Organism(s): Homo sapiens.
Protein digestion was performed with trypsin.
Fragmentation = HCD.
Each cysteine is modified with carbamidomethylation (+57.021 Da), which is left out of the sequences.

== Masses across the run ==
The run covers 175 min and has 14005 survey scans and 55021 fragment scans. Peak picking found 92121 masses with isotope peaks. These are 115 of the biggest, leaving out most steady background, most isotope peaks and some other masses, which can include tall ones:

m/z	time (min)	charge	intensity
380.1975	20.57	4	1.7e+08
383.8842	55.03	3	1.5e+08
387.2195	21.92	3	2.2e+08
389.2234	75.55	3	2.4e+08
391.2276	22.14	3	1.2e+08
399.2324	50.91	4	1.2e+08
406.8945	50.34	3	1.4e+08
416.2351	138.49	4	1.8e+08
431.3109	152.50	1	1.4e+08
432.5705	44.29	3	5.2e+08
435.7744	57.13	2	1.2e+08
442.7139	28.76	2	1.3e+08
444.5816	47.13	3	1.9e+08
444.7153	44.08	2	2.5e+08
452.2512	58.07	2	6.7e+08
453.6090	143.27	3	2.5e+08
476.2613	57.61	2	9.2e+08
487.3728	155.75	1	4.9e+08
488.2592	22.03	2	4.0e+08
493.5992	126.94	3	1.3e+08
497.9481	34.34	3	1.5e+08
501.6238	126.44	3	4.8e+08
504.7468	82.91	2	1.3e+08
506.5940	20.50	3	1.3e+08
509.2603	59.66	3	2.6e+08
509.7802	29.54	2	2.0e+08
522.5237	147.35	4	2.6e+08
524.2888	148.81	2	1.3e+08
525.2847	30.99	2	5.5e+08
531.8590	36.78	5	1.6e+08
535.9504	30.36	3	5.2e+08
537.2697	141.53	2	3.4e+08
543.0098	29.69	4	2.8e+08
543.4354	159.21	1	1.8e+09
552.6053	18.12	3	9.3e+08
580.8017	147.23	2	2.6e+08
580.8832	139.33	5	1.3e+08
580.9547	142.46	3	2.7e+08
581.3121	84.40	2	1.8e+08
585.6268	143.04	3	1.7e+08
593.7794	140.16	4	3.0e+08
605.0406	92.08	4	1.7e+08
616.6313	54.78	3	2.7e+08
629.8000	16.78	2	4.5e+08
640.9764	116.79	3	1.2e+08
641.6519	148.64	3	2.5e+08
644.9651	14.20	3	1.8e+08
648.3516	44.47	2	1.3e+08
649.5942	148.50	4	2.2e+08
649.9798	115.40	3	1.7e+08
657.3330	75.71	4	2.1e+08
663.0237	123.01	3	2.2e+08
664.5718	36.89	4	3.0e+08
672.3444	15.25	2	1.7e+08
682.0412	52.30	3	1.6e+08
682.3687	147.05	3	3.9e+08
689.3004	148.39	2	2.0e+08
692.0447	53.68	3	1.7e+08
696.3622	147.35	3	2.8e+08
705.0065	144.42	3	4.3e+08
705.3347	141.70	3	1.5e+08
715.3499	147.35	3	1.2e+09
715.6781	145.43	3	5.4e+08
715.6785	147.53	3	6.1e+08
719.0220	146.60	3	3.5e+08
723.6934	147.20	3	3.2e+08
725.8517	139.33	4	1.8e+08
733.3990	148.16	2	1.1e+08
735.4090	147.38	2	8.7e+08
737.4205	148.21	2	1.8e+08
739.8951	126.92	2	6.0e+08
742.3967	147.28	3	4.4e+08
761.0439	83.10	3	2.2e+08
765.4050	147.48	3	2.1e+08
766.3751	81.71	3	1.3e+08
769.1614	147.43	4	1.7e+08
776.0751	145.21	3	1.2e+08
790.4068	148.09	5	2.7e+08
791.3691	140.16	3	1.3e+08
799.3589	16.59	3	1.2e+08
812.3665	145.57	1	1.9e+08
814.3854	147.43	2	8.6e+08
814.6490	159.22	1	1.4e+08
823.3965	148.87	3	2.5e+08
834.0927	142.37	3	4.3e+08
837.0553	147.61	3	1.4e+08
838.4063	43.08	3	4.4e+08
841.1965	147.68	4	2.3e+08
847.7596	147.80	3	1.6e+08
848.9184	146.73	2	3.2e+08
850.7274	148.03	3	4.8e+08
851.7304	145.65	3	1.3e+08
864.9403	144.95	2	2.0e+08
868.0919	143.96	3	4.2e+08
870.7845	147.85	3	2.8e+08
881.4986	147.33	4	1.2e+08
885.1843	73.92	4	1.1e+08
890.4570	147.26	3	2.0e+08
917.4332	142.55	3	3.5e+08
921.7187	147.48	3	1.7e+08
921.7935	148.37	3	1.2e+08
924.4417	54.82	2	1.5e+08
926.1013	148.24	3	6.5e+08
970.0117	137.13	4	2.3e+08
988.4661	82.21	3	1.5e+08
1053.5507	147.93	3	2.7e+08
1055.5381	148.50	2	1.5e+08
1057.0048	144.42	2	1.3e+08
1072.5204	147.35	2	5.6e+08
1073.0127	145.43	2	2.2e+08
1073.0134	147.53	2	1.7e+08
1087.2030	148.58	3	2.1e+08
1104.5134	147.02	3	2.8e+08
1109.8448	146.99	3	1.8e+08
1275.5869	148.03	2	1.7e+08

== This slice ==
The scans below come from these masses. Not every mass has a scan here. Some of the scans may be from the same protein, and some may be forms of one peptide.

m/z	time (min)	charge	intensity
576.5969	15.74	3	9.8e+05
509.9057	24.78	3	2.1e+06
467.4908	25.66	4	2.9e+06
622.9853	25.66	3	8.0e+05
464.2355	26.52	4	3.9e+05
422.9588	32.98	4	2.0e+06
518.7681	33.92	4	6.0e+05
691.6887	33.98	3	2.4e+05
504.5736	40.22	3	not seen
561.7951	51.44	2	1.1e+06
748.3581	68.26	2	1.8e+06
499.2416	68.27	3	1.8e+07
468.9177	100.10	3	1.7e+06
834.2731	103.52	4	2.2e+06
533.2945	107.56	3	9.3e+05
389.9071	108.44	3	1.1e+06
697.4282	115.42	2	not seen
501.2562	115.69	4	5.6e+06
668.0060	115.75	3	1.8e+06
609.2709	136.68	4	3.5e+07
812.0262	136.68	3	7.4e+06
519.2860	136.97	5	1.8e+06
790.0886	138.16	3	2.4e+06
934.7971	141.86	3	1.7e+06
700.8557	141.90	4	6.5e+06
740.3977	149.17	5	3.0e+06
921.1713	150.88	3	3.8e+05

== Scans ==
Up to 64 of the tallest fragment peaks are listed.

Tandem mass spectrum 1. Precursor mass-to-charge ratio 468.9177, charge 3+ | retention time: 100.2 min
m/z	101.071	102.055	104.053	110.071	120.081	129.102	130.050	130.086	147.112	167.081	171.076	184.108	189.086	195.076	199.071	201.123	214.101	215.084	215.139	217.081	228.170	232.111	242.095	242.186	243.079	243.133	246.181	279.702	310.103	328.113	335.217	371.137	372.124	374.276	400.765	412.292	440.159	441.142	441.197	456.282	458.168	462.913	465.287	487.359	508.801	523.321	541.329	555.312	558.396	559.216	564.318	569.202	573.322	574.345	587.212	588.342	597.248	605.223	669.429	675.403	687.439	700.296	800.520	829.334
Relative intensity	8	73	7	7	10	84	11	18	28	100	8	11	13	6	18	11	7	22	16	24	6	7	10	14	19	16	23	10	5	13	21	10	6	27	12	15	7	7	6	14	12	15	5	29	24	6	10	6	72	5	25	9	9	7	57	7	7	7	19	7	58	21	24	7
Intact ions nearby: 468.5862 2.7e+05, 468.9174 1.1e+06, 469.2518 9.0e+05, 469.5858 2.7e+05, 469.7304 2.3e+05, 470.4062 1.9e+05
What each peak is: 147.112 = y1 +K; 246.181 = y2 +V; 374.276 = y3 +K; 487.359 = y4 +L; 558.396 = y5 +A; 279.702 = y5(2+); 687.439 = y6 +E; 800.520 = y7 +L; 400.765 = y7(2+); 465.287 = y8(2+) +E; 508.801 = y9(2+) +S; 573.322 = y10(2+) +E; 605.223 = b5; 129.102 = y1-18; 130.086 = y1-17; 228.170 = y2-18; 669.429 = y6-18; 335.217 = y6-18(2+); 456.282 = y8-18(2+); 564.318 = y10-18(2+); 242.095 = b2-18; 243.079 = b2-17; 371.137 = b3-18; 372.124 = b3-17; 458.168 = b4-18; 587.212 = b5-18; 700.296 = b6-18; 829.334 = b7-18; 101.071 = a1; 232.111 = a2; 462.913 = precursor-18(3+); 189.086 = internal ES-28; 199.071 = internal ES-18; 215.139 = internal EL-28; 217.081 = internal ES; 242.186 = internal LK; 243.133 = internal EL; 412.292 = internal ALKV; 102.055 = imm. E; 104.053 = imm. M
Possible sequences: {"QMESELEALKVK": "99%"}
Source protein: Serine/threonine-protein kinase MRCK beta (CDC42BPB, Q9Y5S2)

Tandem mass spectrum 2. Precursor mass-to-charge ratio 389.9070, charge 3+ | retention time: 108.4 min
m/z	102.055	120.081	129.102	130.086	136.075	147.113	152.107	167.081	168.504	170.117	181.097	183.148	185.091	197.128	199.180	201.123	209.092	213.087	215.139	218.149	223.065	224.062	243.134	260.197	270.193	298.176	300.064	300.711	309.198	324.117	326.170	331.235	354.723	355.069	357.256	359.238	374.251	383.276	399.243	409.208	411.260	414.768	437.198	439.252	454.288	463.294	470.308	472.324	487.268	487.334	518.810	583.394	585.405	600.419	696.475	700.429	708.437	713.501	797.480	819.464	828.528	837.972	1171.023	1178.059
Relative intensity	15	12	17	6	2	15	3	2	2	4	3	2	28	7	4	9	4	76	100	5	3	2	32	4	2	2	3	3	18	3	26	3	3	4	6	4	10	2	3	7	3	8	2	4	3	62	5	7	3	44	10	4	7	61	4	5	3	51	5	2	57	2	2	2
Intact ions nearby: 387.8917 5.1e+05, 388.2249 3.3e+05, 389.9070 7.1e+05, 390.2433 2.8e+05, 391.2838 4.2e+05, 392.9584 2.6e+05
What each peak is: 147.113 = y1 +K; 218.149 = y2 +A; 374.251 = y3 +R; 487.334 = y4 +L; 600.419 = y5 +L; 300.711 = y5(2+); 713.501 = y6 +I; 357.256 = y6(2+); 828.528 = y7 +D; 414.768 = y7(2+); 463.294 = y8(2+) +P; 309.198 = y8(3+); 243.134 = b2 +LE; 129.102 = y1-18; 130.086 = y1-17; 201.123 = y2-17; 470.308 = y4-17; 583.394 = y5-17; 696.475 = y6-17; 454.288 = y8-18(2+); 518.810 = y9-18(2+); 437.198 = b4-18; 215.139 = a2; 185.091 = internal PD-28; 213.087 = internal PD; 270.193 = internal LR; 326.170 = internal PDI; 383.276 = internal LLR; 439.252 = internal PDIL; 708.437 = internal PDILLR; 102.055 = imm. E
Possible sequences: {"LEPDILLRAK": "99%"}
Source protein: AMP deaminase 2 (AMPD2, Q01433)

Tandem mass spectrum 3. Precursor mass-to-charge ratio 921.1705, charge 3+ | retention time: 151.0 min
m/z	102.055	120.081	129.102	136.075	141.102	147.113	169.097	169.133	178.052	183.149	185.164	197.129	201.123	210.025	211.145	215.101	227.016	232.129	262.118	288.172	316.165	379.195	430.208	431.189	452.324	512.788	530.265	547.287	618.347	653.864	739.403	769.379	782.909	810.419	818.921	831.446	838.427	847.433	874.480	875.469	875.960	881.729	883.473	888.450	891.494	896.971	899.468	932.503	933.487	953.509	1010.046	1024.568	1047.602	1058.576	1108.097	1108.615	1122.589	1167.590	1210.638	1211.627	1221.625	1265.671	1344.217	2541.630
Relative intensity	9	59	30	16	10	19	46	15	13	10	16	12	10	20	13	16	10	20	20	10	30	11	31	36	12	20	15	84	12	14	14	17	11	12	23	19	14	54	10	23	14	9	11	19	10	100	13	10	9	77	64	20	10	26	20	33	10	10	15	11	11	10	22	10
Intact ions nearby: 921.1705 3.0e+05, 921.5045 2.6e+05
What each peak is: 232.129 = y2 +NV; 379.195 = y3 +F; 547.287 = y5 +PA; 1122.589 = b10; 618.347 = b11(2+) +L; 653.864 = b12(2+) +A; 739.403 = b14(2+) +GN; 782.909 = b15(2+) +S; 847.433 = b16(2+) +E; 896.971 = b17(2+) +V; 953.509 = b18(2+) +I; 1010.046 = b19(2+) +L; 1058.576 = b20(2+) +P; 1108.097 = b21(2+) +V; 1265.671 = b24(2+) +PAF; 215.101 = y2-17; 530.265 = y5-17; 1344.217 = y25-17(2+); 838.427 = b16-18(2+); 888.450 = b17-17(2+); 129.102 = a2; 141.102 = internal PA-28; 169.097 = internal PA; 169.133 = internal VP-28; 183.149 = internal PL-28; 197.129 = internal VP; 211.145 = internal PL; 262.118 = internal FN; 316.165 = internal PAF; 430.208 = internal PAFN; 102.055 = imm. E; 120.081 = imm. F; 136.075 = imm. Y
Possible sequences: {"GVPLYRHIADLAGNSEVILPVPAFNV": "99%"}
Source protein: Alpha-enolase (ENO1, P06733)

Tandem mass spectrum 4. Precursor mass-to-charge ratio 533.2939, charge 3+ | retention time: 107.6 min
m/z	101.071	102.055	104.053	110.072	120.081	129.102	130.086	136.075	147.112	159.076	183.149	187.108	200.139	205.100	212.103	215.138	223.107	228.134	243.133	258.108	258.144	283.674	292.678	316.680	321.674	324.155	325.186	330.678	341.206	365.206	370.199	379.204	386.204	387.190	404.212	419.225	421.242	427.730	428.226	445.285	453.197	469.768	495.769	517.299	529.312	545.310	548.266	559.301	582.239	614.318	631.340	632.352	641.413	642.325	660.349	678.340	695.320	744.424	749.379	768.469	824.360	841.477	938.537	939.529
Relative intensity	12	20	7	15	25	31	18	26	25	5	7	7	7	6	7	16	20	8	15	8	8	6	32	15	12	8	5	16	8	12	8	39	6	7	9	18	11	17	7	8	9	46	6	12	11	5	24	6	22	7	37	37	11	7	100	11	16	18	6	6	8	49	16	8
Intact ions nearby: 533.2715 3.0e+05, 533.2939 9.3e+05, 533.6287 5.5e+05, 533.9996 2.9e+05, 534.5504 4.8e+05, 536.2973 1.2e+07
What each peak is: 147.112 = y1 +K; 404.212 = y3 +QE; 517.299 = y4 +L; 631.340 = y5 +N; 744.424 = y6 +I; 841.477 = y7 +P; 421.242 = y7(2+); 938.537 = y8 +P; 469.768 = y8(2+); 159.076 = b2 +TG; 529.312 = b5 +LRT; 660.349 = b6 +M; 330.678 = b6(2+); 379.204 = b7(2+) +P; 427.730 = b8(2+) +P; 129.102 = y1-18; 130.086 = y1-17; 258.144 = y2-18; 386.204 = y3-18; 387.190 = y3-17; 614.318 = y5-17; 321.674 = b6-18(2+); 370.199 = b7-18(2+); 632.352 = a6; 200.139 = internal IN-28; 228.134 = internal IN; 258.108 = internal QE; 325.186 = internal PIN; 101.071 = imm. Q; 102.055 = imm. E; 104.053 = imm. M
Possible sequences: {"TGLRTMPPINLQEK": "99%"}
Source protein: Enhancer of mRNA-decapping protein 4 (EDC4, Q6P2E9)

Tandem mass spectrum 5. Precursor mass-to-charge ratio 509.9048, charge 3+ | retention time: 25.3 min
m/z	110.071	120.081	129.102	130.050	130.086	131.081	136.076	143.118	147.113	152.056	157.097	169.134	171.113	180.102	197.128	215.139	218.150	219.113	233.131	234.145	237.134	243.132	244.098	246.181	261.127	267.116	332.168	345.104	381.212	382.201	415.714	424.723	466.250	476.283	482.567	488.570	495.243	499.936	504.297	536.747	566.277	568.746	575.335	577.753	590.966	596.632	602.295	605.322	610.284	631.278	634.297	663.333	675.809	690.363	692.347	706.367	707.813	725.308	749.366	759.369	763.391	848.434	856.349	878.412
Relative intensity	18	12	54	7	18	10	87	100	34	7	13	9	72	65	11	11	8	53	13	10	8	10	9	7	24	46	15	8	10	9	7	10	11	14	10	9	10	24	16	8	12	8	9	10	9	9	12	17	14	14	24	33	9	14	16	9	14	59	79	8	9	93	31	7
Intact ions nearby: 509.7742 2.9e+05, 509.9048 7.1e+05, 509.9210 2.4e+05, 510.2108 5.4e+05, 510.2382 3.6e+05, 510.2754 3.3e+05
What each peak is: 147.113 = y1 +K; 234.145 = y2 +S; 476.283 = y4 +NK; 605.322 = y5 +E; 706.367 = y6 +T; 763.391 = y7 +G; 382.201 = y7(2+); 878.412 = y8 +D; 577.753 = y10(2+) +EM(ox); 634.297 = y11(2+) +I; 707.813 = y12(2+) +M(ox); 261.127 = b2 +LM(ox); 129.102 = y1-18; 130.086 = y1-17; 568.746 = y10-18(2+); 602.295 = y11-64(2+); 675.809 = y12-64(2+); 197.128 = b2-64; 233.131 = a2; 488.570 = precursor-64(3+)
Possible sequences: {"LM(ox)IEM(ox)DGTENKSK": "99%"}
Source protein: Alpha-enolase (ENO1, P06733)

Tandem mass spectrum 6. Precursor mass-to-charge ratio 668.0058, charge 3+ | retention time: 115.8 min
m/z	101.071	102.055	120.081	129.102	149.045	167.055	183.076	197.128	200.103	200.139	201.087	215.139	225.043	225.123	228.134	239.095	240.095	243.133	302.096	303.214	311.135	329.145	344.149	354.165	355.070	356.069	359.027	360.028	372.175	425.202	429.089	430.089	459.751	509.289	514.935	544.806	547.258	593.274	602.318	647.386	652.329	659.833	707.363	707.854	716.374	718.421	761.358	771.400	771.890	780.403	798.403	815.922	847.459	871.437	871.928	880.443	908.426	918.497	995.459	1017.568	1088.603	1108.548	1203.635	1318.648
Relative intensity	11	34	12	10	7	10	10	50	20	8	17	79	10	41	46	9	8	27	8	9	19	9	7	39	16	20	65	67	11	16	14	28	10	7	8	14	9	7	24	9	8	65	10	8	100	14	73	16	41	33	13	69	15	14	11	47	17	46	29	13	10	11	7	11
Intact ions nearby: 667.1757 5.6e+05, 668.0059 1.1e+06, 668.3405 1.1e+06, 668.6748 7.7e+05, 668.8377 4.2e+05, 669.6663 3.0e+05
What each peak is: 303.214 = y2 +RK; 647.386 = y5 +SKE; 718.421 = y6 +A; 847.459 = y7 +E; 918.497 = y8 +A; 459.751 = y8(2+); 1017.568 = y9 +V; 509.289 = y9(2+); 1088.603 = y10 +A; 544.806 = y10(2+); 1203.635 = y11 +D; 602.318 = y11(2+); 1318.648 = y12 +D; 659.833 = y12(2+); 716.374 = y13(2+) +L; 780.403 = y14(2+) +Q; 815.922 = y15(2+) +A; 880.443 = y16(2+) +E; 243.133 = b2 +EL; 372.175 = b3 +E; 129.102 = y1-18; 707.363 = y13-18(2+); 707.854 = y13-17(2+); 771.400 = y14-18(2+); 771.890 = y14-17(2+); 871.437 = y16-18(2+); 871.928 = y16-17(2+); 225.123 = b2-18; 354.165 = b3-18; 425.202 = b4-18; 102.055 = a1; 215.139 = a2; 183.076 = internal EA-18; 200.103 = internal AQ; 201.087 = internal EA; 302.096 = internal DDA; 311.135 = internal EAQ-18; 329.145 = internal EAQ; 101.071 = imm. Q
Possible sequences: {"ELEAQLDDAVAEASKERK": "99%"}
Source protein: Serine/threonine-protein kinase MRCK beta (CDC42BPB, Q9Y5S2)

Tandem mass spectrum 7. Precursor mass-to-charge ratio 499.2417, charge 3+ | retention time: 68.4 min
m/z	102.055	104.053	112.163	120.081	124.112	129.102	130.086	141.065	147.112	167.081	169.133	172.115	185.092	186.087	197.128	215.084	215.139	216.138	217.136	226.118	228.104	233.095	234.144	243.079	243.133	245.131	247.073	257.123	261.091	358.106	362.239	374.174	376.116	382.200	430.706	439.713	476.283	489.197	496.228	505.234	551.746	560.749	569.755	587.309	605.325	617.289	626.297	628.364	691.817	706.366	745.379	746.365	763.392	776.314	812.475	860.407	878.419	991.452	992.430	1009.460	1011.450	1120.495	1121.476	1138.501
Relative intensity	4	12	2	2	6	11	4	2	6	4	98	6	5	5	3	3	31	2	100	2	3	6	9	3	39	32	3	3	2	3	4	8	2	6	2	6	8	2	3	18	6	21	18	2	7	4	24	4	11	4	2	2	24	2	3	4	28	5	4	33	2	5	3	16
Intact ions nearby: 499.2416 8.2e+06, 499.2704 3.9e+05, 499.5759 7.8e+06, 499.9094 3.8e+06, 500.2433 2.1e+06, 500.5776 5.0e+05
Against scan 5, this peptide measures about 31.99 Da lighter. Recurring here: that scan's y1, y2, y4, y5, y6, y7, y7(2+) and y8. Shifted by that mass, divided by the ion's charge: that scan's y12(2+) to 691.817.
What each peak is: 147.112 = y1 +K; 234.144 = y2 +S; 362.239 = y3 +K; 476.283 = y4 +N; 605.325 = y5 +E; 706.366 = y6 +T; 763.392 = y7 +G; 382.200 = y7(2+); 878.419 = y8 +D; 439.713 = y8(2+); 1009.460 = y9 +M; 505.234 = y9(2+); 1138.501 = y10 +E; 569.755 = y10(2+); 626.297 = y11(2+) +I; 691.817 = y12(2+) +M; 245.131 = b2 +LM; 129.102 = y1-18; 130.086 = y1-17; 587.309 = y5-18; 745.379 = y7-18; 746.365 = y7-17; 860.407 = y8-18; 430.706 = y8-18(2+); 991.452 = y9-18; 992.430 = y9-17; 496.228 = y9-18(2+); 1120.495 = y10-18; 1121.476 = y10-17; 560.749 = y10-18(2+); 617.289 = y11-18(2+); 217.136 = a2; 215.139 = internal IE-28; 233.095 = internal EM-28; 243.079 = internal EM-18; 243.133 = internal IE; 247.073 = internal MD; 261.091 = internal EM; 358.106 = internal EMD-18; 374.174 = internal MIE; 376.116 = internal EMD; 489.197 = internal IEMD; 102.055 = imm. E; 104.053 = imm. M
Possible sequences: {"LMIEMDGTENKSK": "99%"}
Source protein: Alpha-enolase (ENO1, P06733)

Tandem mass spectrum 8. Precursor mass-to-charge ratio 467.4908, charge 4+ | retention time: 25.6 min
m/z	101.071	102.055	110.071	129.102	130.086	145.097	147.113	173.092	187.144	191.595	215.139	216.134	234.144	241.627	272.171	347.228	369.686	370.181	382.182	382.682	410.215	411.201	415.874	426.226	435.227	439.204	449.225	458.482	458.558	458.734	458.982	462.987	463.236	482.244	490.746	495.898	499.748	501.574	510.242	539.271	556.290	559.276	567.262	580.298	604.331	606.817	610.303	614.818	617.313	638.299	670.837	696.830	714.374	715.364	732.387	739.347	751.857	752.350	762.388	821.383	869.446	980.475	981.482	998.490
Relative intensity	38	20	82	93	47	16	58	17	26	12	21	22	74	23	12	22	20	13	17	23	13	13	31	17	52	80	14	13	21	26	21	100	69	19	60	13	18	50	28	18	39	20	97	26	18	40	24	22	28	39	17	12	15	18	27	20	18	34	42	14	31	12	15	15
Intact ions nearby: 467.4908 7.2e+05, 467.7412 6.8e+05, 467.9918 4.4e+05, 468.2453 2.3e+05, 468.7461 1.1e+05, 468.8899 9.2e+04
What each peak is: 147.113 = y1 +K; 234.144 = y2 +S; 347.228 = y3 +I; 604.331 = y5 +QE; 732.387 = y6 +Q; 556.290 = y9(2+) +LEH; 606.817 = y10(2+) +T; 670.837 = y12(2+) +GA; 580.298 = y17(3+); 869.446 = b10; 435.227 = b10(2+); 998.490 = b11 +E; 499.748 = b11(2+); 129.102 = y1-18; 130.086 = y1-17; 216.134 = y2-18; 714.374 = y6-18; 715.364 = y6-17; 382.182 = b4-17; 191.595 = b4-17(2+); 439.204 = b5-17; 510.242 = b6-17; 567.262 = b7-17; 638.299 = b8-17; 739.347 = b9-17; 369.686 = b9-18(2+); 370.181 = b9-17(2+); 426.226 = b10-18(2+); 980.475 = b11-18; 981.482 = b11-17; 490.746 = b11-18(2+); 559.276 = b12-18(2+); 751.857 = b15-18(2+); 752.350 = b15-17(2+); 101.071 = a1; 462.987 = precursor-18(4+); 463.236 = precursor-17(4+); 145.097 = internal AT-28; 173.092 = internal AT; 187.144 = internal TL-28; 215.139 = internal TL; 102.055 = imm. E; 110.071 = imm. H
Possible sequences: {"QGGRGAGATLEHQQEISK": "99%"}
Source protein: Serine/threonine-protein kinase MRCK beta (CDC42BPB, Q9Y5S2)

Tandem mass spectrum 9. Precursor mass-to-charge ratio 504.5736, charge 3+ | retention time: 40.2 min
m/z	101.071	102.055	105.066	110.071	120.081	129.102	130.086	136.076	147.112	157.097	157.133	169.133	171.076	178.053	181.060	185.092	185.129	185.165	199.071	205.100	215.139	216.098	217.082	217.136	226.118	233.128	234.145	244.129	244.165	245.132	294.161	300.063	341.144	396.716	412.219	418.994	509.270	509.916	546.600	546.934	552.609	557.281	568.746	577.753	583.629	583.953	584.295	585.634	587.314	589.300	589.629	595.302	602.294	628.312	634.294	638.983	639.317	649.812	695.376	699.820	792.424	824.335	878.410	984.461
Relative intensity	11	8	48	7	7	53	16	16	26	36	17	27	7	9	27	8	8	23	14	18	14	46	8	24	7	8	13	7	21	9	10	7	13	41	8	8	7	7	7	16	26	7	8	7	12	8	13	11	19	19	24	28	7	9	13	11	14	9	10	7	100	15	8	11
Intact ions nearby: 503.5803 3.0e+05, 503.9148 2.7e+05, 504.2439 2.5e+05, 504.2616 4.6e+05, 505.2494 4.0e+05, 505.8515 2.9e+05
Against scan 5, this peptide measures about 15.99 Da lighter. The peaks in common include scan 5's y1, y2, y8 and y10(2+). Shifted by that mass, divided by the ion's charge: that scan's b2 to 245.132, y12(2+) to 699.820.
What each peak is: 147.112 = y1 +K; 234.145 = y2 +S; 878.410 = y8; 577.753 = y10(2+) +EM(ox); 699.820 = y12(2+) +MI; 245.132 = b2 +LM; 634.294 = b5 +IEM(ox); 129.102 = y1-18; 130.086 = y1-17; 587.314 = y5-18; 294.161 = y5-18(2+); 568.746 = y10-18(2+); 217.136 = a2; 102.055 = imm. E
Possible sequences: {"LMIEM(ox)DGTENKSK": "99%"}
Source protein: Alpha-enolase (ENO1, P06733)

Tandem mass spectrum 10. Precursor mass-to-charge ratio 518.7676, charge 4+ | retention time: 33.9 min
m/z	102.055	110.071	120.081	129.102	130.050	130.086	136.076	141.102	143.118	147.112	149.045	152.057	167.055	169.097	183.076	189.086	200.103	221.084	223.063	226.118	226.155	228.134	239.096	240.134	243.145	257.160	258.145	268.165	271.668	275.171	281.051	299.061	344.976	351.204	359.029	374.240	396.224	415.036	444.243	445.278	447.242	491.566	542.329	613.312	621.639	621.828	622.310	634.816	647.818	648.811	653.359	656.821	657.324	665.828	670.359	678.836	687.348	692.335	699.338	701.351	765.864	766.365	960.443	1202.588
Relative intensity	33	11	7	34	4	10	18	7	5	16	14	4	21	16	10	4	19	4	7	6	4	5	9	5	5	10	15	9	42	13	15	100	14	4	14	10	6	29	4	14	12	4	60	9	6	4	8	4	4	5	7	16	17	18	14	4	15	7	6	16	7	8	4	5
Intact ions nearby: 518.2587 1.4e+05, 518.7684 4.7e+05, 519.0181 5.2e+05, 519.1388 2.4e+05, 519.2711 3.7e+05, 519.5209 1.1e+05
What each peak is: 147.112 = y1 +K; 275.171 = y2 +Q; 374.240 = y3 +V; 445.278 = y4 +A; 542.329 = y5 +P; 271.668 = y5(2+); 200.103 = b2 +AQ; 622.310 = b11(2+); 665.828 = b12(2+) +S; 701.351 = b13(2+) +A; 765.864 = b14(2+) +E; 129.102 = y1-18; 130.086 = y1-17; 257.160 = y2-18; 258.145 = y2-17; 653.359 = y6-18; 183.076 = b2-17; 613.312 = b11-18(2+); 656.821 = b12-18(2+); 692.335 = b13-18(2+); 268.165 = internal PAV; 396.224 = internal PAVQ; 102.055 = imm. E; 120.081 = imm. F; 657.324 = b12-18(2+)+i; 766.365 = b14(2+)+i
Possible sequences: {"AQNKENFRPASSAEPAVQK": "99%"}
Source protein: Junctophilin-3 (JPH3, Q8WXH2)

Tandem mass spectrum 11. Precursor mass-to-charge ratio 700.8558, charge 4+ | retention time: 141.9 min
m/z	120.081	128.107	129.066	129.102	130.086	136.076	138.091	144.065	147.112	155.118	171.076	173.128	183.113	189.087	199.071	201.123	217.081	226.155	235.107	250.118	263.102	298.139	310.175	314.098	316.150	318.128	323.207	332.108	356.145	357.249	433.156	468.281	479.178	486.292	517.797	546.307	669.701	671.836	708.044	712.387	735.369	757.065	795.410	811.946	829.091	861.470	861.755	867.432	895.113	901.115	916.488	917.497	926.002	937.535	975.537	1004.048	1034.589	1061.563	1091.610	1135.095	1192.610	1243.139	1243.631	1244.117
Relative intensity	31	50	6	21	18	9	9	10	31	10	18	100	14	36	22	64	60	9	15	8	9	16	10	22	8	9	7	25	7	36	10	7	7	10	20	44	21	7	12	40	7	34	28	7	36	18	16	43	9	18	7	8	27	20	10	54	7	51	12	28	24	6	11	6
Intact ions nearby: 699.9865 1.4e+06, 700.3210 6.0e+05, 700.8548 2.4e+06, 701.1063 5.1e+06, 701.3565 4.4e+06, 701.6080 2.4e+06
What each peak is: 147.112 = y1 +K; 357.249 = y3 +PL; 486.292 = y4 +E; 712.387 = y6 +PE; 937.535 = y8 +PK; 1034.589 = y9 +P; 517.797 = y9(2+); 1091.610 = y10 +G; 546.307 = y10(2+); 811.946 = y14(2+); 926.002 = y16(2+) +EV; 975.537 = y17(2+) +V; 1004.048 = y18(2+) +G; 669.701 = y18(3+); 1061.563 = y19(2+) +D; 708.044 = y19(3+); 1135.095 = y20(2+) +F; 757.065 = y20(3+); 1192.610 = y21(2+) +D; 795.410 = y21(3+); 1243.139 = y22(2+) +T; 829.091 = y22(3+); 867.432 = y23(3+) +D; 901.115 = y24(3+) +T; 201.123 = b2 +VT; 316.150 = b3 +D; 129.102 = y1-18; 130.086 = y1-17; 468.281 = y4-18; 917.497 = y16-17(2+); 183.113 = b2-18; 298.139 = b3-18; 173.128 = a2; 189.087 = internal TD-28; 199.071 = internal TD-18; 217.081 = internal TD; 226.155 = internal PK; 235.107 = internal DF-28; 263.102 = internal DF; 314.098 = internal DTD-18; 318.128 = internal TDT; 323.207 = internal PPK; 332.108 = internal DTD; 356.145 = internal PEE; 433.156 = internal TDTD; 479.178 = internal DTDF; 120.081 = imm. F; 1243.631 = y22(2+)+i
Possible sequences: {"VTDTDFDGVEVRVFEGPPKPEEPLK": "99%"}
Source protein: Neutral cholesterol ester hydrolase 1 (NCEH1, Q6PIU2)

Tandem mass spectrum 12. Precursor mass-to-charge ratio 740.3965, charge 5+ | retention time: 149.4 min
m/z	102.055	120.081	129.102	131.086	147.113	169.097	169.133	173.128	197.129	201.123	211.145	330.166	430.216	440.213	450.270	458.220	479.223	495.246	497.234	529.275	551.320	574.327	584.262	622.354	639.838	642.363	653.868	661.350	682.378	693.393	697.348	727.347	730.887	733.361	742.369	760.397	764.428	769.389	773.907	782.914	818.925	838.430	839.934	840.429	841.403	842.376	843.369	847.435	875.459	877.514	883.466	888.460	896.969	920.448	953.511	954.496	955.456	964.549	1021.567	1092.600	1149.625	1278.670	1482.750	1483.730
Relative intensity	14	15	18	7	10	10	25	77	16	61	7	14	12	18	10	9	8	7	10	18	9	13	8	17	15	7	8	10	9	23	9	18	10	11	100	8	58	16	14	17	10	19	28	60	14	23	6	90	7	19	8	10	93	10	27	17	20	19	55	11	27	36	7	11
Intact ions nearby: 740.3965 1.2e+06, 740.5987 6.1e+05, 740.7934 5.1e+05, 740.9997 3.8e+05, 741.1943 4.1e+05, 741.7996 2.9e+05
Compared with scan 3, the neutral mass is about 936.46 Da heavier. The peaks in common include that scan's b12(2+), b15(2+), b16(2+), b17(2+) and b18(2+). Shifted by that mass: scan 3's y5 to 1483.730 (y15 here).
What each peak is: 147.113 = y1 +K; 727.347 = y8; 842.376 = y9 +N(deam); 955.456 = y10 +I; 1483.730 = y15; 742.369 = y15(2+); 495.246 = y15(3+); 840.429 = y17(2+) +PV; 653.868 = b12(2+); 682.378 = b13(2+) +G; 782.914 = b15(2+) +NS; 847.435 = b16(2+) +E; 896.969 = b17(2+) +V; 953.511 = b18(2+) +I; 733.361 = y15-18(2+); 730.887 = b14-17(2+); 773.907 = b15-18(2+); 838.430 = b16-18(2+); 888.460 = b17-17(2+); 129.102 = a2; 169.097 = internal PA; 169.133 = internal VP-28; 197.129 = internal VP; 211.145 = internal PL; 529.275 = internal PAFNV; 642.363 = internal PAFNVI; 102.055 = imm. E; 120.081 = imm. F
Possible sequences: {"GVPLYRHIADLAGNSEVILPVPAFNVIN(deam)GGSHAGNK": "90%"}
Source protein: Alpha-enolase (ENO1, P06733)

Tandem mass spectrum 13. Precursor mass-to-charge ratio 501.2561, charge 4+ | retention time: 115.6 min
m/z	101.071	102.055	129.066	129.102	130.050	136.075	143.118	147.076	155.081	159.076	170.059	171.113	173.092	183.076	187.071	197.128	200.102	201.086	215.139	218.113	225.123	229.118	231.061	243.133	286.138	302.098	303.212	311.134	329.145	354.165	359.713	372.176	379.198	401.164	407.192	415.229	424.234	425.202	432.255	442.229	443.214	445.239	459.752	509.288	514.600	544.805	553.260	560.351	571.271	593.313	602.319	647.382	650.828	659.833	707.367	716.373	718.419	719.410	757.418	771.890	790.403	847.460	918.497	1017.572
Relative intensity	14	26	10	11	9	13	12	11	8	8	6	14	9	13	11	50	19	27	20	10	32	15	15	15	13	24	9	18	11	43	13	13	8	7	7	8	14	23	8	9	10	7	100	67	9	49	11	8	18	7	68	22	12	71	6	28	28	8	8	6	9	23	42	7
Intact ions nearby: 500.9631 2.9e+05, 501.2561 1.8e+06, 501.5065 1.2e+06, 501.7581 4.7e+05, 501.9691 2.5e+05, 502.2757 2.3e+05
The same neutral mass as scan 6, in a different charge state and at about the same time. Shared peaks include scan 6's y8, y8(2+), y9, y9(2+), y10(2+), y11(2+), y12(2+) and y13(2+).
What each peak is: 303.212 = y2 +RK; 432.255 = y3 +E; 560.351 = y4 +K; 647.382 = y5 +S; 718.419 = y6 +A; 359.713 = y6(2+); 847.460 = y7 +E; 424.234 = y7(2+); 918.497 = y8 +A; 459.752 = y8(2+); 1017.572 = y9 +V; 509.288 = y9(2+); 544.805 = y10(2+) +A; 602.319 = y11(2+) +D; 659.833 = y12(2+) +D; 716.373 = y13(2+) +L; 243.133 = b2 +EL; 372.176 = b3 +E; 443.214 = b4 +A; 571.271 = b5 +Q; 129.102 = y1-18; 415.229 = y3-17; 593.313 = y11-18(2+); 650.828 = y12-18(2+); 707.367 = y13-18(2+); 771.890 = y14-17(2+); 225.123 = b2-18; 354.165 = b3-18; 425.202 = b4-18; 553.260 = b5-18; 102.055 = a1; 215.139 = a2; 143.118 = internal AV-28; 159.076 = internal AS; 171.113 = internal AV; 173.092 = internal EA-28; 183.076 = internal EA-18; 187.071 = internal DA; 200.102 = internal AQ; 201.086 = internal EA; 229.118 = internal LD; 231.061 = internal DD; 286.138 = internal DAV; 302.098 = internal DDA; 311.134 = internal EAQ-18; 329.145 = internal EAQ; 401.164 = internal DDAV; 442.229 = internal LEAQ; 101.071 = imm. Q
Possible sequences: {"ELEAQLDDAVAEASKERK": "99%"}
Source protein: Serine/threonine-protein kinase MRCK beta (CDC42BPB, Q9Y5S2)

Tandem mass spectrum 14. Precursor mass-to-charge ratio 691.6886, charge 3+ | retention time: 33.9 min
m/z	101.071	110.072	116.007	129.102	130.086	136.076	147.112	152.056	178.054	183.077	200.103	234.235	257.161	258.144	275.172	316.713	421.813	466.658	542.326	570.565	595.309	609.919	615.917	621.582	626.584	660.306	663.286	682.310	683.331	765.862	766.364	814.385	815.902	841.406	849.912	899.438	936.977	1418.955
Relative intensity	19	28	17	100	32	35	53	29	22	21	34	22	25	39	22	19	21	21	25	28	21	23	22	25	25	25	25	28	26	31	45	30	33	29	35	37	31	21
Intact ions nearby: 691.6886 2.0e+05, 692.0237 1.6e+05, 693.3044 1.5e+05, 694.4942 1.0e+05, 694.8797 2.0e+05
What each peak is: 147.112 = y1 +K; 275.172 = y2 +Q; 542.326 = y5 +PAV; 815.902 = y15(2+); 936.977 = y17(2+) +NK; 200.103 = b2 +AQ; 765.862 = b14(2+); 814.385 = b15(2+) +P; 849.912 = b16(2+) +A; 899.438 = b17(2+) +V; 129.102 = y1-18; 130.086 = y1-17; 257.161 = y2-18; 258.144 = y2-17; 183.077 = b2-17; 841.406 = b16-17(2+); 101.071 = imm. Q; 766.364 = b14(2+)+i
Possible sequences: {"AQNKENFRPASSAEPAVQK isolated at M+1": "90%"}
Source protein: Junctophilin-3 (JPH3, Q8WXH2)

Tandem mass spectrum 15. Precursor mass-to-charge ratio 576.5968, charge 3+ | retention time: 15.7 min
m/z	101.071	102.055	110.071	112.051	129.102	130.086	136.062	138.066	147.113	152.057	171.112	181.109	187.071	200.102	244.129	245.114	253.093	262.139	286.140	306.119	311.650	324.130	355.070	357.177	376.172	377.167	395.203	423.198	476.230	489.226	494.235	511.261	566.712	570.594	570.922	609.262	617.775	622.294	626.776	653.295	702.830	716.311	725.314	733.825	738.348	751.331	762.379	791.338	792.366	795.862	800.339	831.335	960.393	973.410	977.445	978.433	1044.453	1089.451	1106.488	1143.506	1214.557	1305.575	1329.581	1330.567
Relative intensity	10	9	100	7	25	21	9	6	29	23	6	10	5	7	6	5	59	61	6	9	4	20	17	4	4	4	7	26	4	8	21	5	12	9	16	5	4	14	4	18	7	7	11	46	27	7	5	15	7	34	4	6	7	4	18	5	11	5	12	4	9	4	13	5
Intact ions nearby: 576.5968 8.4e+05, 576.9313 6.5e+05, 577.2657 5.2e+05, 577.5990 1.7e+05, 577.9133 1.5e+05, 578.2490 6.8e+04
What each peak is: 147.113 = y1 +K; 262.139 = y2 +D; 377.167 = y3 +D; 476.230 = y4 +V; 792.366 = y6 +CR; 977.445 = y8 +GQ; 489.226 = y8(2+); 1106.488 = y9 +E; 617.775 = y10(2+) +Q; 1305.575 = y11 +A; 653.295 = y11(2+); 702.830 = y12(2+) +V; 738.348 = y13(2+) +A; 795.862 = y14(2+) +D; 253.093 = b2 +HD; 324.130 = b3 +A; 423.198 = b4 +V; 494.235 = b5 +A; 622.294 = b6 +Q; 311.650 = b6(2+); 751.331 = b7 +E; 376.172 = b7(2+); 626.776 = b11(2+); 733.825 = b13(2+) +VD; 791.338 = b14(2+) +D; 129.102 = y1-18; 130.086 = y1-17; 244.129 = y2-18; 245.114 = y2-17; 1089.451 = y9-17; 609.262 = y10-17(2+); 306.119 = b3-18; 725.314 = b13-17(2+); 395.203 = a4; 570.594 = precursor-18(3+); 570.922 = precursor-17(3+); 171.112 = internal AV; 187.071 = internal DA; 200.102 = internal AQ; 286.140 = internal DAV; 357.177 = internal DAVA; 101.071 = imm. Q; 102.055 = imm. E; 110.071 = imm. H
Possible sequences: {"HDAVAQEGQCRVDDK": "99%"}
Source protein: Ubiquitin carboxyl-terminal hydrolase isozyme L1 (UCHL1, P09936)

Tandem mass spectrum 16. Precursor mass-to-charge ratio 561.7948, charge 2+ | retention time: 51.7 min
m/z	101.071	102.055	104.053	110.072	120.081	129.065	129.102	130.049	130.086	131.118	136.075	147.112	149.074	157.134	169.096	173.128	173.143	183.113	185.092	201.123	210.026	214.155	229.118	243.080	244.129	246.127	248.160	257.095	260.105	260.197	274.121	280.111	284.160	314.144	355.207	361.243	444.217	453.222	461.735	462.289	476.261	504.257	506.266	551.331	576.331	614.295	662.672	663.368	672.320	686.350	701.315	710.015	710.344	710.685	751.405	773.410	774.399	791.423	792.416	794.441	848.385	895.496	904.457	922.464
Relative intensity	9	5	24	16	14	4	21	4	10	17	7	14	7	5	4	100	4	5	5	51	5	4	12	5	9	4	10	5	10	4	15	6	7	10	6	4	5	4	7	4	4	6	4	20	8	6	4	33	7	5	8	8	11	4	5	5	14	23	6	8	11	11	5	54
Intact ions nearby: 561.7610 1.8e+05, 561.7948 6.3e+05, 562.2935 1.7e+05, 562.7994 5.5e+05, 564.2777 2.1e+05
What each peak is: 147.112 = y1 +K; 248.160 = y2 +T; 361.243 = y3 +L; 462.289 = y4 +T; 576.331 = y5 +N; 663.368 = y6 +S; 791.423 = y7 +Q; 922.464 = y8 +M; 461.735 = y8(2+); 201.123 = b2 +SI; 129.102 = y1-18; 130.086 = y1-17; 773.410 = y7-18; 774.399 = y7-17; 904.457 = y8-18; 453.222 = y8-17(2+); 183.113 = b2-18; 173.128 = a2; 260.105 = internal MQ; 101.071 = imm. Q; 104.053 = imm. M
Possible sequences: {"SIMQSNTLTK": "99%"}
Source protein: Serine/threonine-protein kinase MRCK beta (CDC42BPB, Q9Y5S2)

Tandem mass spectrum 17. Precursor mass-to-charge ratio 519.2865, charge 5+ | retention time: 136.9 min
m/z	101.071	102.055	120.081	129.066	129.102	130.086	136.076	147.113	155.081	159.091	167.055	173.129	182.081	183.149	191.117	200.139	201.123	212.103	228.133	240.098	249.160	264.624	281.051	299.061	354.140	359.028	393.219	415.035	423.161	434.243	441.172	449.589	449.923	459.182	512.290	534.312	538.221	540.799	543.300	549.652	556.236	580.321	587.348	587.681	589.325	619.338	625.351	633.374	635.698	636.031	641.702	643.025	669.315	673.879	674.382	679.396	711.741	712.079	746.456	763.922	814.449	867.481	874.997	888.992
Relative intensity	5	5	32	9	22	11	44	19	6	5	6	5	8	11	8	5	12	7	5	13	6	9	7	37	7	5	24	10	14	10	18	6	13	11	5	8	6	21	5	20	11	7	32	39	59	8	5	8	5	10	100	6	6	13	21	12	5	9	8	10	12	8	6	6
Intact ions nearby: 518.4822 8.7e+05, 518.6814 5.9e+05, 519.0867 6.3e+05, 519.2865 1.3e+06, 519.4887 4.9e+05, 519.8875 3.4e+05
What each peak is: 147.113 = y1 +K; 867.481 = y8; 434.243 = y8(2+); 512.290 = y10(2+) +GV; 540.799 = y11(2+) +G; 589.325 = y12(2+) +P; 393.219 = y12(3+); 549.652 = y16(3+); 587.348 = y17(3+) +I; 641.702 = y18(3+) +Y; 679.396 = y19(3+) +I; 711.741 = y20(3+) +P; 459.182 = b4; 556.236 = b5 +P; 669.315 = b6 +I; 129.102 = y1-18; 130.086 = y1-17; 580.321 = y12-18(2+); 240.098 = b2-18; 354.140 = b3-18; 441.172 = b4-18; 538.221 = b5-18; 102.055 = a1; 155.081 = internal PG; 173.129 = internal IS-28; 201.123 = internal IS; 212.103 = internal PGG; 228.133 = internal GVA; 101.071 = imm. Q; 136.076 = imm. Y; 587.681 = y17(3+)+i; 712.079 = y20(3+)+i
Possible sequences: {"EQNSPIYISRIIPGGVAERHGGLK isolated at M+1": "90%"}
Source protein: Protein lin-7 homolog A (LIN7A, O14910)

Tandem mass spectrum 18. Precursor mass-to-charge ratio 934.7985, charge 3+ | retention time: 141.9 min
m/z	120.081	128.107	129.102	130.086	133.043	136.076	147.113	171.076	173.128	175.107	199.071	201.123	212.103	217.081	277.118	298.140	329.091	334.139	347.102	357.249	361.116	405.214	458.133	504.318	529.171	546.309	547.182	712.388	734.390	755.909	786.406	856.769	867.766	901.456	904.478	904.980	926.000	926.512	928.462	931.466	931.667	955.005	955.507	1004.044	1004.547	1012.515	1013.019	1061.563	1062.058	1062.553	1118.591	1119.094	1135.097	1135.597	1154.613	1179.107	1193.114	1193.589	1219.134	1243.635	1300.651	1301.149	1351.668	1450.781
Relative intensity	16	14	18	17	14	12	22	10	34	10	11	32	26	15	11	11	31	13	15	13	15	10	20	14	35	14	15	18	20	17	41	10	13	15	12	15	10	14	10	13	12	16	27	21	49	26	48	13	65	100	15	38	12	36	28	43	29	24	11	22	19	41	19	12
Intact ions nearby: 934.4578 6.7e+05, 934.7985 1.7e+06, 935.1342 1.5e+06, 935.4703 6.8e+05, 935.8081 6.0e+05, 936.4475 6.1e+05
What each peak is: 147.113 = y1 +K; 357.249 = y3 +PL; 712.388 = y6 +PEE; 546.309 = y10(2+); 926.000 = y16(2+); 1004.044 = y18(2+) +GV; 1061.563 = y19(2+) +D; 1135.097 = y20(2+) +F; 1300.651 = y23(2+) +DTD; 201.123 = b2 +VT; 129.102 = y1-18; 130.086 = y1-17; 298.140 = b3-18; 173.128 = a2; 928.462 = precursor-17(3+); 120.081 = imm. F; 1004.547 = y18(2+)+i; 1062.058 = y19(2+)+i; 1062.553 = y19(2+)+2i; 1135.597 = y20(2+)+i; 1301.149 = y23(2+)+i
Possible sequences: {"VTDTDFDGVEVRVFEGPPKPEEPLK isolated at M+2": "90%"}
Source protein: Neutral cholesterol ester hydrolase 1 (NCEH1, Q6PIU2)

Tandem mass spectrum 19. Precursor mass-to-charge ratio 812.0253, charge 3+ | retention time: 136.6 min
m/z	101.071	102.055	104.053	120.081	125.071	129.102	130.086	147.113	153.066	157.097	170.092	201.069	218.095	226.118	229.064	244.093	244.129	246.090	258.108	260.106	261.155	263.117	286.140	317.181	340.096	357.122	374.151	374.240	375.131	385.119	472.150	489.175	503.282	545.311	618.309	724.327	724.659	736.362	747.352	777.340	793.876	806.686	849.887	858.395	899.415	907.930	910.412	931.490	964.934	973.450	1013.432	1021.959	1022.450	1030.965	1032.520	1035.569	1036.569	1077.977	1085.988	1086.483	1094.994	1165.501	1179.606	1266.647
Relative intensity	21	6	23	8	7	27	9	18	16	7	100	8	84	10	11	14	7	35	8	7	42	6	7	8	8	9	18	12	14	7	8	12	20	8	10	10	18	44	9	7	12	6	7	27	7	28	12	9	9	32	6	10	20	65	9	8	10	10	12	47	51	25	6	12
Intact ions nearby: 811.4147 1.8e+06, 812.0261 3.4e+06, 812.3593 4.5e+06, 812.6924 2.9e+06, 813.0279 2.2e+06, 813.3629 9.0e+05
What each peak is: 147.113 = y1 +K; 261.155 = y2 +N; 374.240 = y3 +I; 503.282 = y4 +E; 618.309 = y5 +D; 747.352 = y6 +E; 910.412 = y7 +Y; 736.362 = y11(2+); 793.876 = y12(2+) +D; 858.395 = y13(2+) +E; 907.930 = y14(2+) +V; 973.450 = y15(2+) +M; 1030.965 = y16(2+) +D; 1094.994 = y17(2+) +Q; 246.090 = b2 +NM; 374.151 = b3 +Q; 489.175 = b4 +D; 129.102 = y1-18; 130.086 = y1-17; 244.129 = y2-17; 849.887 = y13-17(2+); 899.415 = y14-17(2+); 964.934 = y15-17(2+); 1021.959 = y16-18(2+); 1022.450 = y16-17(2+); 1085.988 = y17-18(2+); 1086.483 = y17-17(2+); 229.064 = b2-17; 357.122 = b3-17; 472.150 = b4-17; 218.095 = a2; 244.093 = internal QD; 260.106 = internal MQ; 375.131 = internal MQD; 101.071 = imm. Q; 102.055 = imm. E; 104.053 = imm. M
Possible sequences: {"NMQDMVEDYRNKYEDEINK": "99%"}
Source protein: Keratin, type II cytoskeletal 1 (KRT1, P04264) (or a close relative), a common contaminant

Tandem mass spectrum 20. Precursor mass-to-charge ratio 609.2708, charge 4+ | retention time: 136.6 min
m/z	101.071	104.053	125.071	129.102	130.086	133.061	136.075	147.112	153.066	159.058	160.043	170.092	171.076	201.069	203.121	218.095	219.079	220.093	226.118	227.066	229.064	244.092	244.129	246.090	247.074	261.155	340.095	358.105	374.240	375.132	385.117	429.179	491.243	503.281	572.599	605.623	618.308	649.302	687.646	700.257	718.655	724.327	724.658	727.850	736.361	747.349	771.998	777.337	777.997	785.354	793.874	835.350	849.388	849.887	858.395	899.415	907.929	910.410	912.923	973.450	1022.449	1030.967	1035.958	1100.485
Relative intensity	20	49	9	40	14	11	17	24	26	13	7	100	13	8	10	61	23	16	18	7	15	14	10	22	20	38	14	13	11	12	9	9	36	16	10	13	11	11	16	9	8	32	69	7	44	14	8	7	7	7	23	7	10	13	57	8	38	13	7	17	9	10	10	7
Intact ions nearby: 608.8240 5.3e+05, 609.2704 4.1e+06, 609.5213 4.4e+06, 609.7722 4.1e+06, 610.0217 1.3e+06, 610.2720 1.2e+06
The same neutral mass as scan 19, at another charge and at about the same time. Recurring here: scan 19's y6, y7, y11(2+), y12(2+), y13(2+), y14(2+), y15(2+) and y16(2+).
What each peak is: 147.112 = y1 +K; 261.155 = y2 +N; 374.240 = y3 +I; 503.281 = y4 +E; 618.308 = y5 +D; 747.349 = y6 +E; 910.410 = y7 +Y; 736.361 = y11(2+); 491.243 = y11(3+); 793.874 = y12(2+) +D; 858.395 = y13(2+) +E; 572.599 = y13(3+); 907.929 = y14(2+) +V; 605.623 = y14(3+); 973.450 = y15(2+) +M; 649.302 = y15(3+); 1030.967 = y16(2+) +D; 687.646 = y16(3+); 246.090 = b2 +NM; 129.102 = y1-18; 130.086 = y1-17; 244.129 = y2-17; 727.850 = y11-17(2+); 785.354 = y12-17(2+); 849.388 = y13-18(2+); 849.887 = y13-17(2+); 899.415 = y14-17(2+); 1022.449 = y16-17(2+); 229.064 = b2-17; 835.350 = b13-18(2+); 218.095 = a2; 219.079 = internal DM-28; 244.092 = internal QD; 247.074 = internal DM; 375.132 = internal MQD; 101.071 = imm. Q; 104.053 = imm. M; 136.075 = imm. Y
Possible sequences: {"NMQDMVEDYRNKYEDEINK": "99%"}
Source protein: Keratin, type II cytoskeletal 1 (KRT1, P04264) (or a close relative), a common contaminant

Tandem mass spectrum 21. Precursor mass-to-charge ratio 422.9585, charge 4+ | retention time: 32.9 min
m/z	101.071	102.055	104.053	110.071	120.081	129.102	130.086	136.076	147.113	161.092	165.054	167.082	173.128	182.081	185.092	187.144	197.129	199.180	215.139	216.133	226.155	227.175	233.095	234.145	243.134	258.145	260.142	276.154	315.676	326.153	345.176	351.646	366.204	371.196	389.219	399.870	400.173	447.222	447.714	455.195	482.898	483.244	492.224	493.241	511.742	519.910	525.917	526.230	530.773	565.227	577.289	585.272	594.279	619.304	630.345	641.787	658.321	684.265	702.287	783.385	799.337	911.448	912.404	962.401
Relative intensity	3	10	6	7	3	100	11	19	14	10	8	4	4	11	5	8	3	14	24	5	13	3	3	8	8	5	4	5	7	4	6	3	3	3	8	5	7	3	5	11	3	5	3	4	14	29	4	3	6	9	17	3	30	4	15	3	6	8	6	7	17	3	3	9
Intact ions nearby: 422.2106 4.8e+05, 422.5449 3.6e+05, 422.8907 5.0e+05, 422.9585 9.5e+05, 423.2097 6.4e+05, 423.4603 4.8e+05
What each peak is: 147.113 = y1 +K; 276.154 = y2 +E; 565.227 = y4 +CE; 702.287 = y5 +H; 351.646 = y5(2+); 799.337 = y6 +P; 400.173 = y6(2+); 962.401 = y7 +Y; 594.279 = y9(2+) +PK; 658.321 = y10(2+) +K; 482.898 = y11(3+) +M; 525.917 = y12(3+) +E; 243.134 = b2 +LE; 129.102 = y1-18; 130.086 = y1-17; 258.145 = y2-18; 585.272 = y9-18(2+); 215.139 = a2; 389.219 = internal PKY; 102.055 = imm. E; 104.053 = imm. M; 110.071 = imm. H; 136.076 = imm. Y
Possible sequences: {"LEMKPKYPHCEEK": "99%"}
Source protein: C-X-C motif chemokine 14 (CXCL14, O95715)

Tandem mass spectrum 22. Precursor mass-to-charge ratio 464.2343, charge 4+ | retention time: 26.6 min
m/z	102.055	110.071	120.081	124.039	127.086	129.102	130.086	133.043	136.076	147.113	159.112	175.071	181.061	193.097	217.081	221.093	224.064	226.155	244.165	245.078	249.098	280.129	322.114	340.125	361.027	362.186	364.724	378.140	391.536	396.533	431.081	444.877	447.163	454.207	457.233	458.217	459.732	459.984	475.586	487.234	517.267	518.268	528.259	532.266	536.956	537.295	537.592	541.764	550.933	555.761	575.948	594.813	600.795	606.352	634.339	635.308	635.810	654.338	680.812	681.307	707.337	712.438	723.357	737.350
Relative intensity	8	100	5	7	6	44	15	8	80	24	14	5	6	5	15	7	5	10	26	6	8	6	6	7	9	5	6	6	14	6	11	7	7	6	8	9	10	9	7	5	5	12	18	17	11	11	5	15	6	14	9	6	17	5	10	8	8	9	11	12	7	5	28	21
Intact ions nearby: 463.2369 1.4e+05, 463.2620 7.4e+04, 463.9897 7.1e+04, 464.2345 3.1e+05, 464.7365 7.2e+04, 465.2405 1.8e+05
What each peak is: 147.113 = y1 +K; 244.165 = y2 +P; 654.338 = y5 +CLH; 532.266 = b9(2+); 600.795 = b10(2+) +H; 680.812 = b11(2+) +C; 454.207 = b11(3+); 737.350 = b12(2+) +L; 537.592 = b13(3+) +H; 129.102 = y1-18; 130.086 = y1-17; 226.155 = y2-18; 159.112 = a2; 459.732 = precursor-18(4+); 102.055 = imm. E; 110.071 = imm. H; 133.043 = imm. C(cam); 136.076 = imm. Y; 459.984 = precursor-18(4+)+i
Possible sequences: {"SVSRYRGQEHCLHPK": "90%"}
Source protein: C-X-C motif chemokine 14 (CXCL14, O95715)

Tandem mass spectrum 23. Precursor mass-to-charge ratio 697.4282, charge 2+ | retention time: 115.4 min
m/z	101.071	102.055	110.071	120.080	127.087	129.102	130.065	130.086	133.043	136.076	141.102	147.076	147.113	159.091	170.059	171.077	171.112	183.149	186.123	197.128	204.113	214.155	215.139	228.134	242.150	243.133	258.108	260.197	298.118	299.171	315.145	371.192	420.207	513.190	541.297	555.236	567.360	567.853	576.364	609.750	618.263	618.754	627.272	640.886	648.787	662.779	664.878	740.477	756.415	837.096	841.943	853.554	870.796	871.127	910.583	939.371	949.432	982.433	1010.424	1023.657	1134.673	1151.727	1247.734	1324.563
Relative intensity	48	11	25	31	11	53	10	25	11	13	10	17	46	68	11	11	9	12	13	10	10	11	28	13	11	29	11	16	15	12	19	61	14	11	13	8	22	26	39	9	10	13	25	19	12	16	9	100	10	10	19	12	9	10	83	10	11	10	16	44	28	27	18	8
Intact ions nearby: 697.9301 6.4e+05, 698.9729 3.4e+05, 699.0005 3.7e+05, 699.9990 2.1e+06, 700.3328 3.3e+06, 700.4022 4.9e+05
What each peak is: 147.113 = y1 +K; 260.197 = y2 +L; 740.477 = y6; 853.554 = y7 +I; 910.583 = y8 +G; 1023.657 = y9 +L; 1151.727 = y10 +Q; 576.364 = y10(2+); 640.886 = y11(2+) +E; 243.133 = b2 +LE; 371.192 = b3 +Q; 541.297 = b5 +LG; 1134.673 = b10; 1247.734 = b11 +L; 129.102 = y1-18; 130.086 = y1-17; 567.853 = y10-17(2+); 215.139 = a2; 171.112 = internal LG; 214.155 = internal QL-28; 228.134 = internal QV; 242.150 = internal QL; 258.108 = internal EQ; 299.171 = internal QLG; 101.071 = imm. Q; 102.055 = imm. E
Possible sequences: {"LEQLGIPRQVLK": "99%"}
Source protein: Rho GTPase-activating protein 1 (ARHGAP1, Q07960)

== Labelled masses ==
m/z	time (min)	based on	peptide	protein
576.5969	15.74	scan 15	HDAVAQEGQCRVDDK	UCHL1
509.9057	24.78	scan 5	LM(ox)IEM(ox)DGTENKSK	ENO1
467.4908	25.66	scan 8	QGGRGAGATLEHQQEISK	CDC42BPB
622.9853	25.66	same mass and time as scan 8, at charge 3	QGGRGAGATLEHQQEISK	CDC42BPB
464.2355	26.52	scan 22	SVSRYRGQEHCLHPK	CXCL14
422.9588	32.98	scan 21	LEMKPKYPHCEEK	CXCL14
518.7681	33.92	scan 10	AQNKENFRPASSAEPAVQK	JPH3
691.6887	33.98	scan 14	AQNKENFRPASSAEPAVQK isolated at M+1	JPH3
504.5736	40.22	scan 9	LMIEM(ox)DGTENKSK	ENO1
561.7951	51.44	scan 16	SIMQSNTLTK	CDC42BPB
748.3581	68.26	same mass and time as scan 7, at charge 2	LMIEMDGTENKSK	ENO1
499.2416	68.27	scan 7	LMIEMDGTENKSK	ENO1
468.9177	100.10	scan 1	QMESELEALKVK	CDC42BPB
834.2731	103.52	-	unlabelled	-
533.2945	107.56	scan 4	TGLRTMPPINLQEK	EDC4
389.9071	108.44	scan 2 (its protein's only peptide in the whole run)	LEPDILLRAK	AMPD2 (rests on one peptide)
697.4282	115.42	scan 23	LEQLGIPRQVLK	ARHGAP1
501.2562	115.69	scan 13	ELEAQLDDAVAEASKERK	CDC42BPB
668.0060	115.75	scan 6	ELEAQLDDAVAEASKERK	CDC42BPB
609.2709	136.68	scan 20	NMQDMVEDYRNKYEDEINK	KRT1 (or a close relative), a contaminant
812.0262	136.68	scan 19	NMQDMVEDYRNKYEDEINK	KRT1 (or a close relative), a contaminant
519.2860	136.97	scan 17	EQNSPIYISRIIPGGVAERHGGLK isolated at M+1	LIN7A
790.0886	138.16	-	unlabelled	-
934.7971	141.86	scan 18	VTDTDFDGVEVRVFEGPPKPEEPLK isolated at M+2	NCEH1
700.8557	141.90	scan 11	VTDTDFDGVEVRVFEGPPKPEEPLK	NCEH1
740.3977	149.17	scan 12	GVPLYRHIADLAGNSEVILPVPAFNVIN(deam)GGSHAGNK	ENO1
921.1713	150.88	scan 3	GVPLYRHIADLAGNSEVILPVPAFNV	ENO1

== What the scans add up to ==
- Scans 1, 6, 8, 13 and 16: 4 peptides of Serine/threonine-protein kinase MRCK beta (CDC42BPB, Q9Y5S2). These scans cover residues 417-426, 628-645 and 656-685 of its 1711 residues.
- Scans 3, 5, 7, 9 and 12: 3 peptides of Alpha-enolase (ENO1, P06733). These scans cover residues 93-105 and 127-162 of its 434 residues.
- Scans 21 and 22: 2 peptides of C-X-C motif chemokine 14 (CXCL14, O95715). These scans cover residues 54-66 and 74-88 of its 111 residues.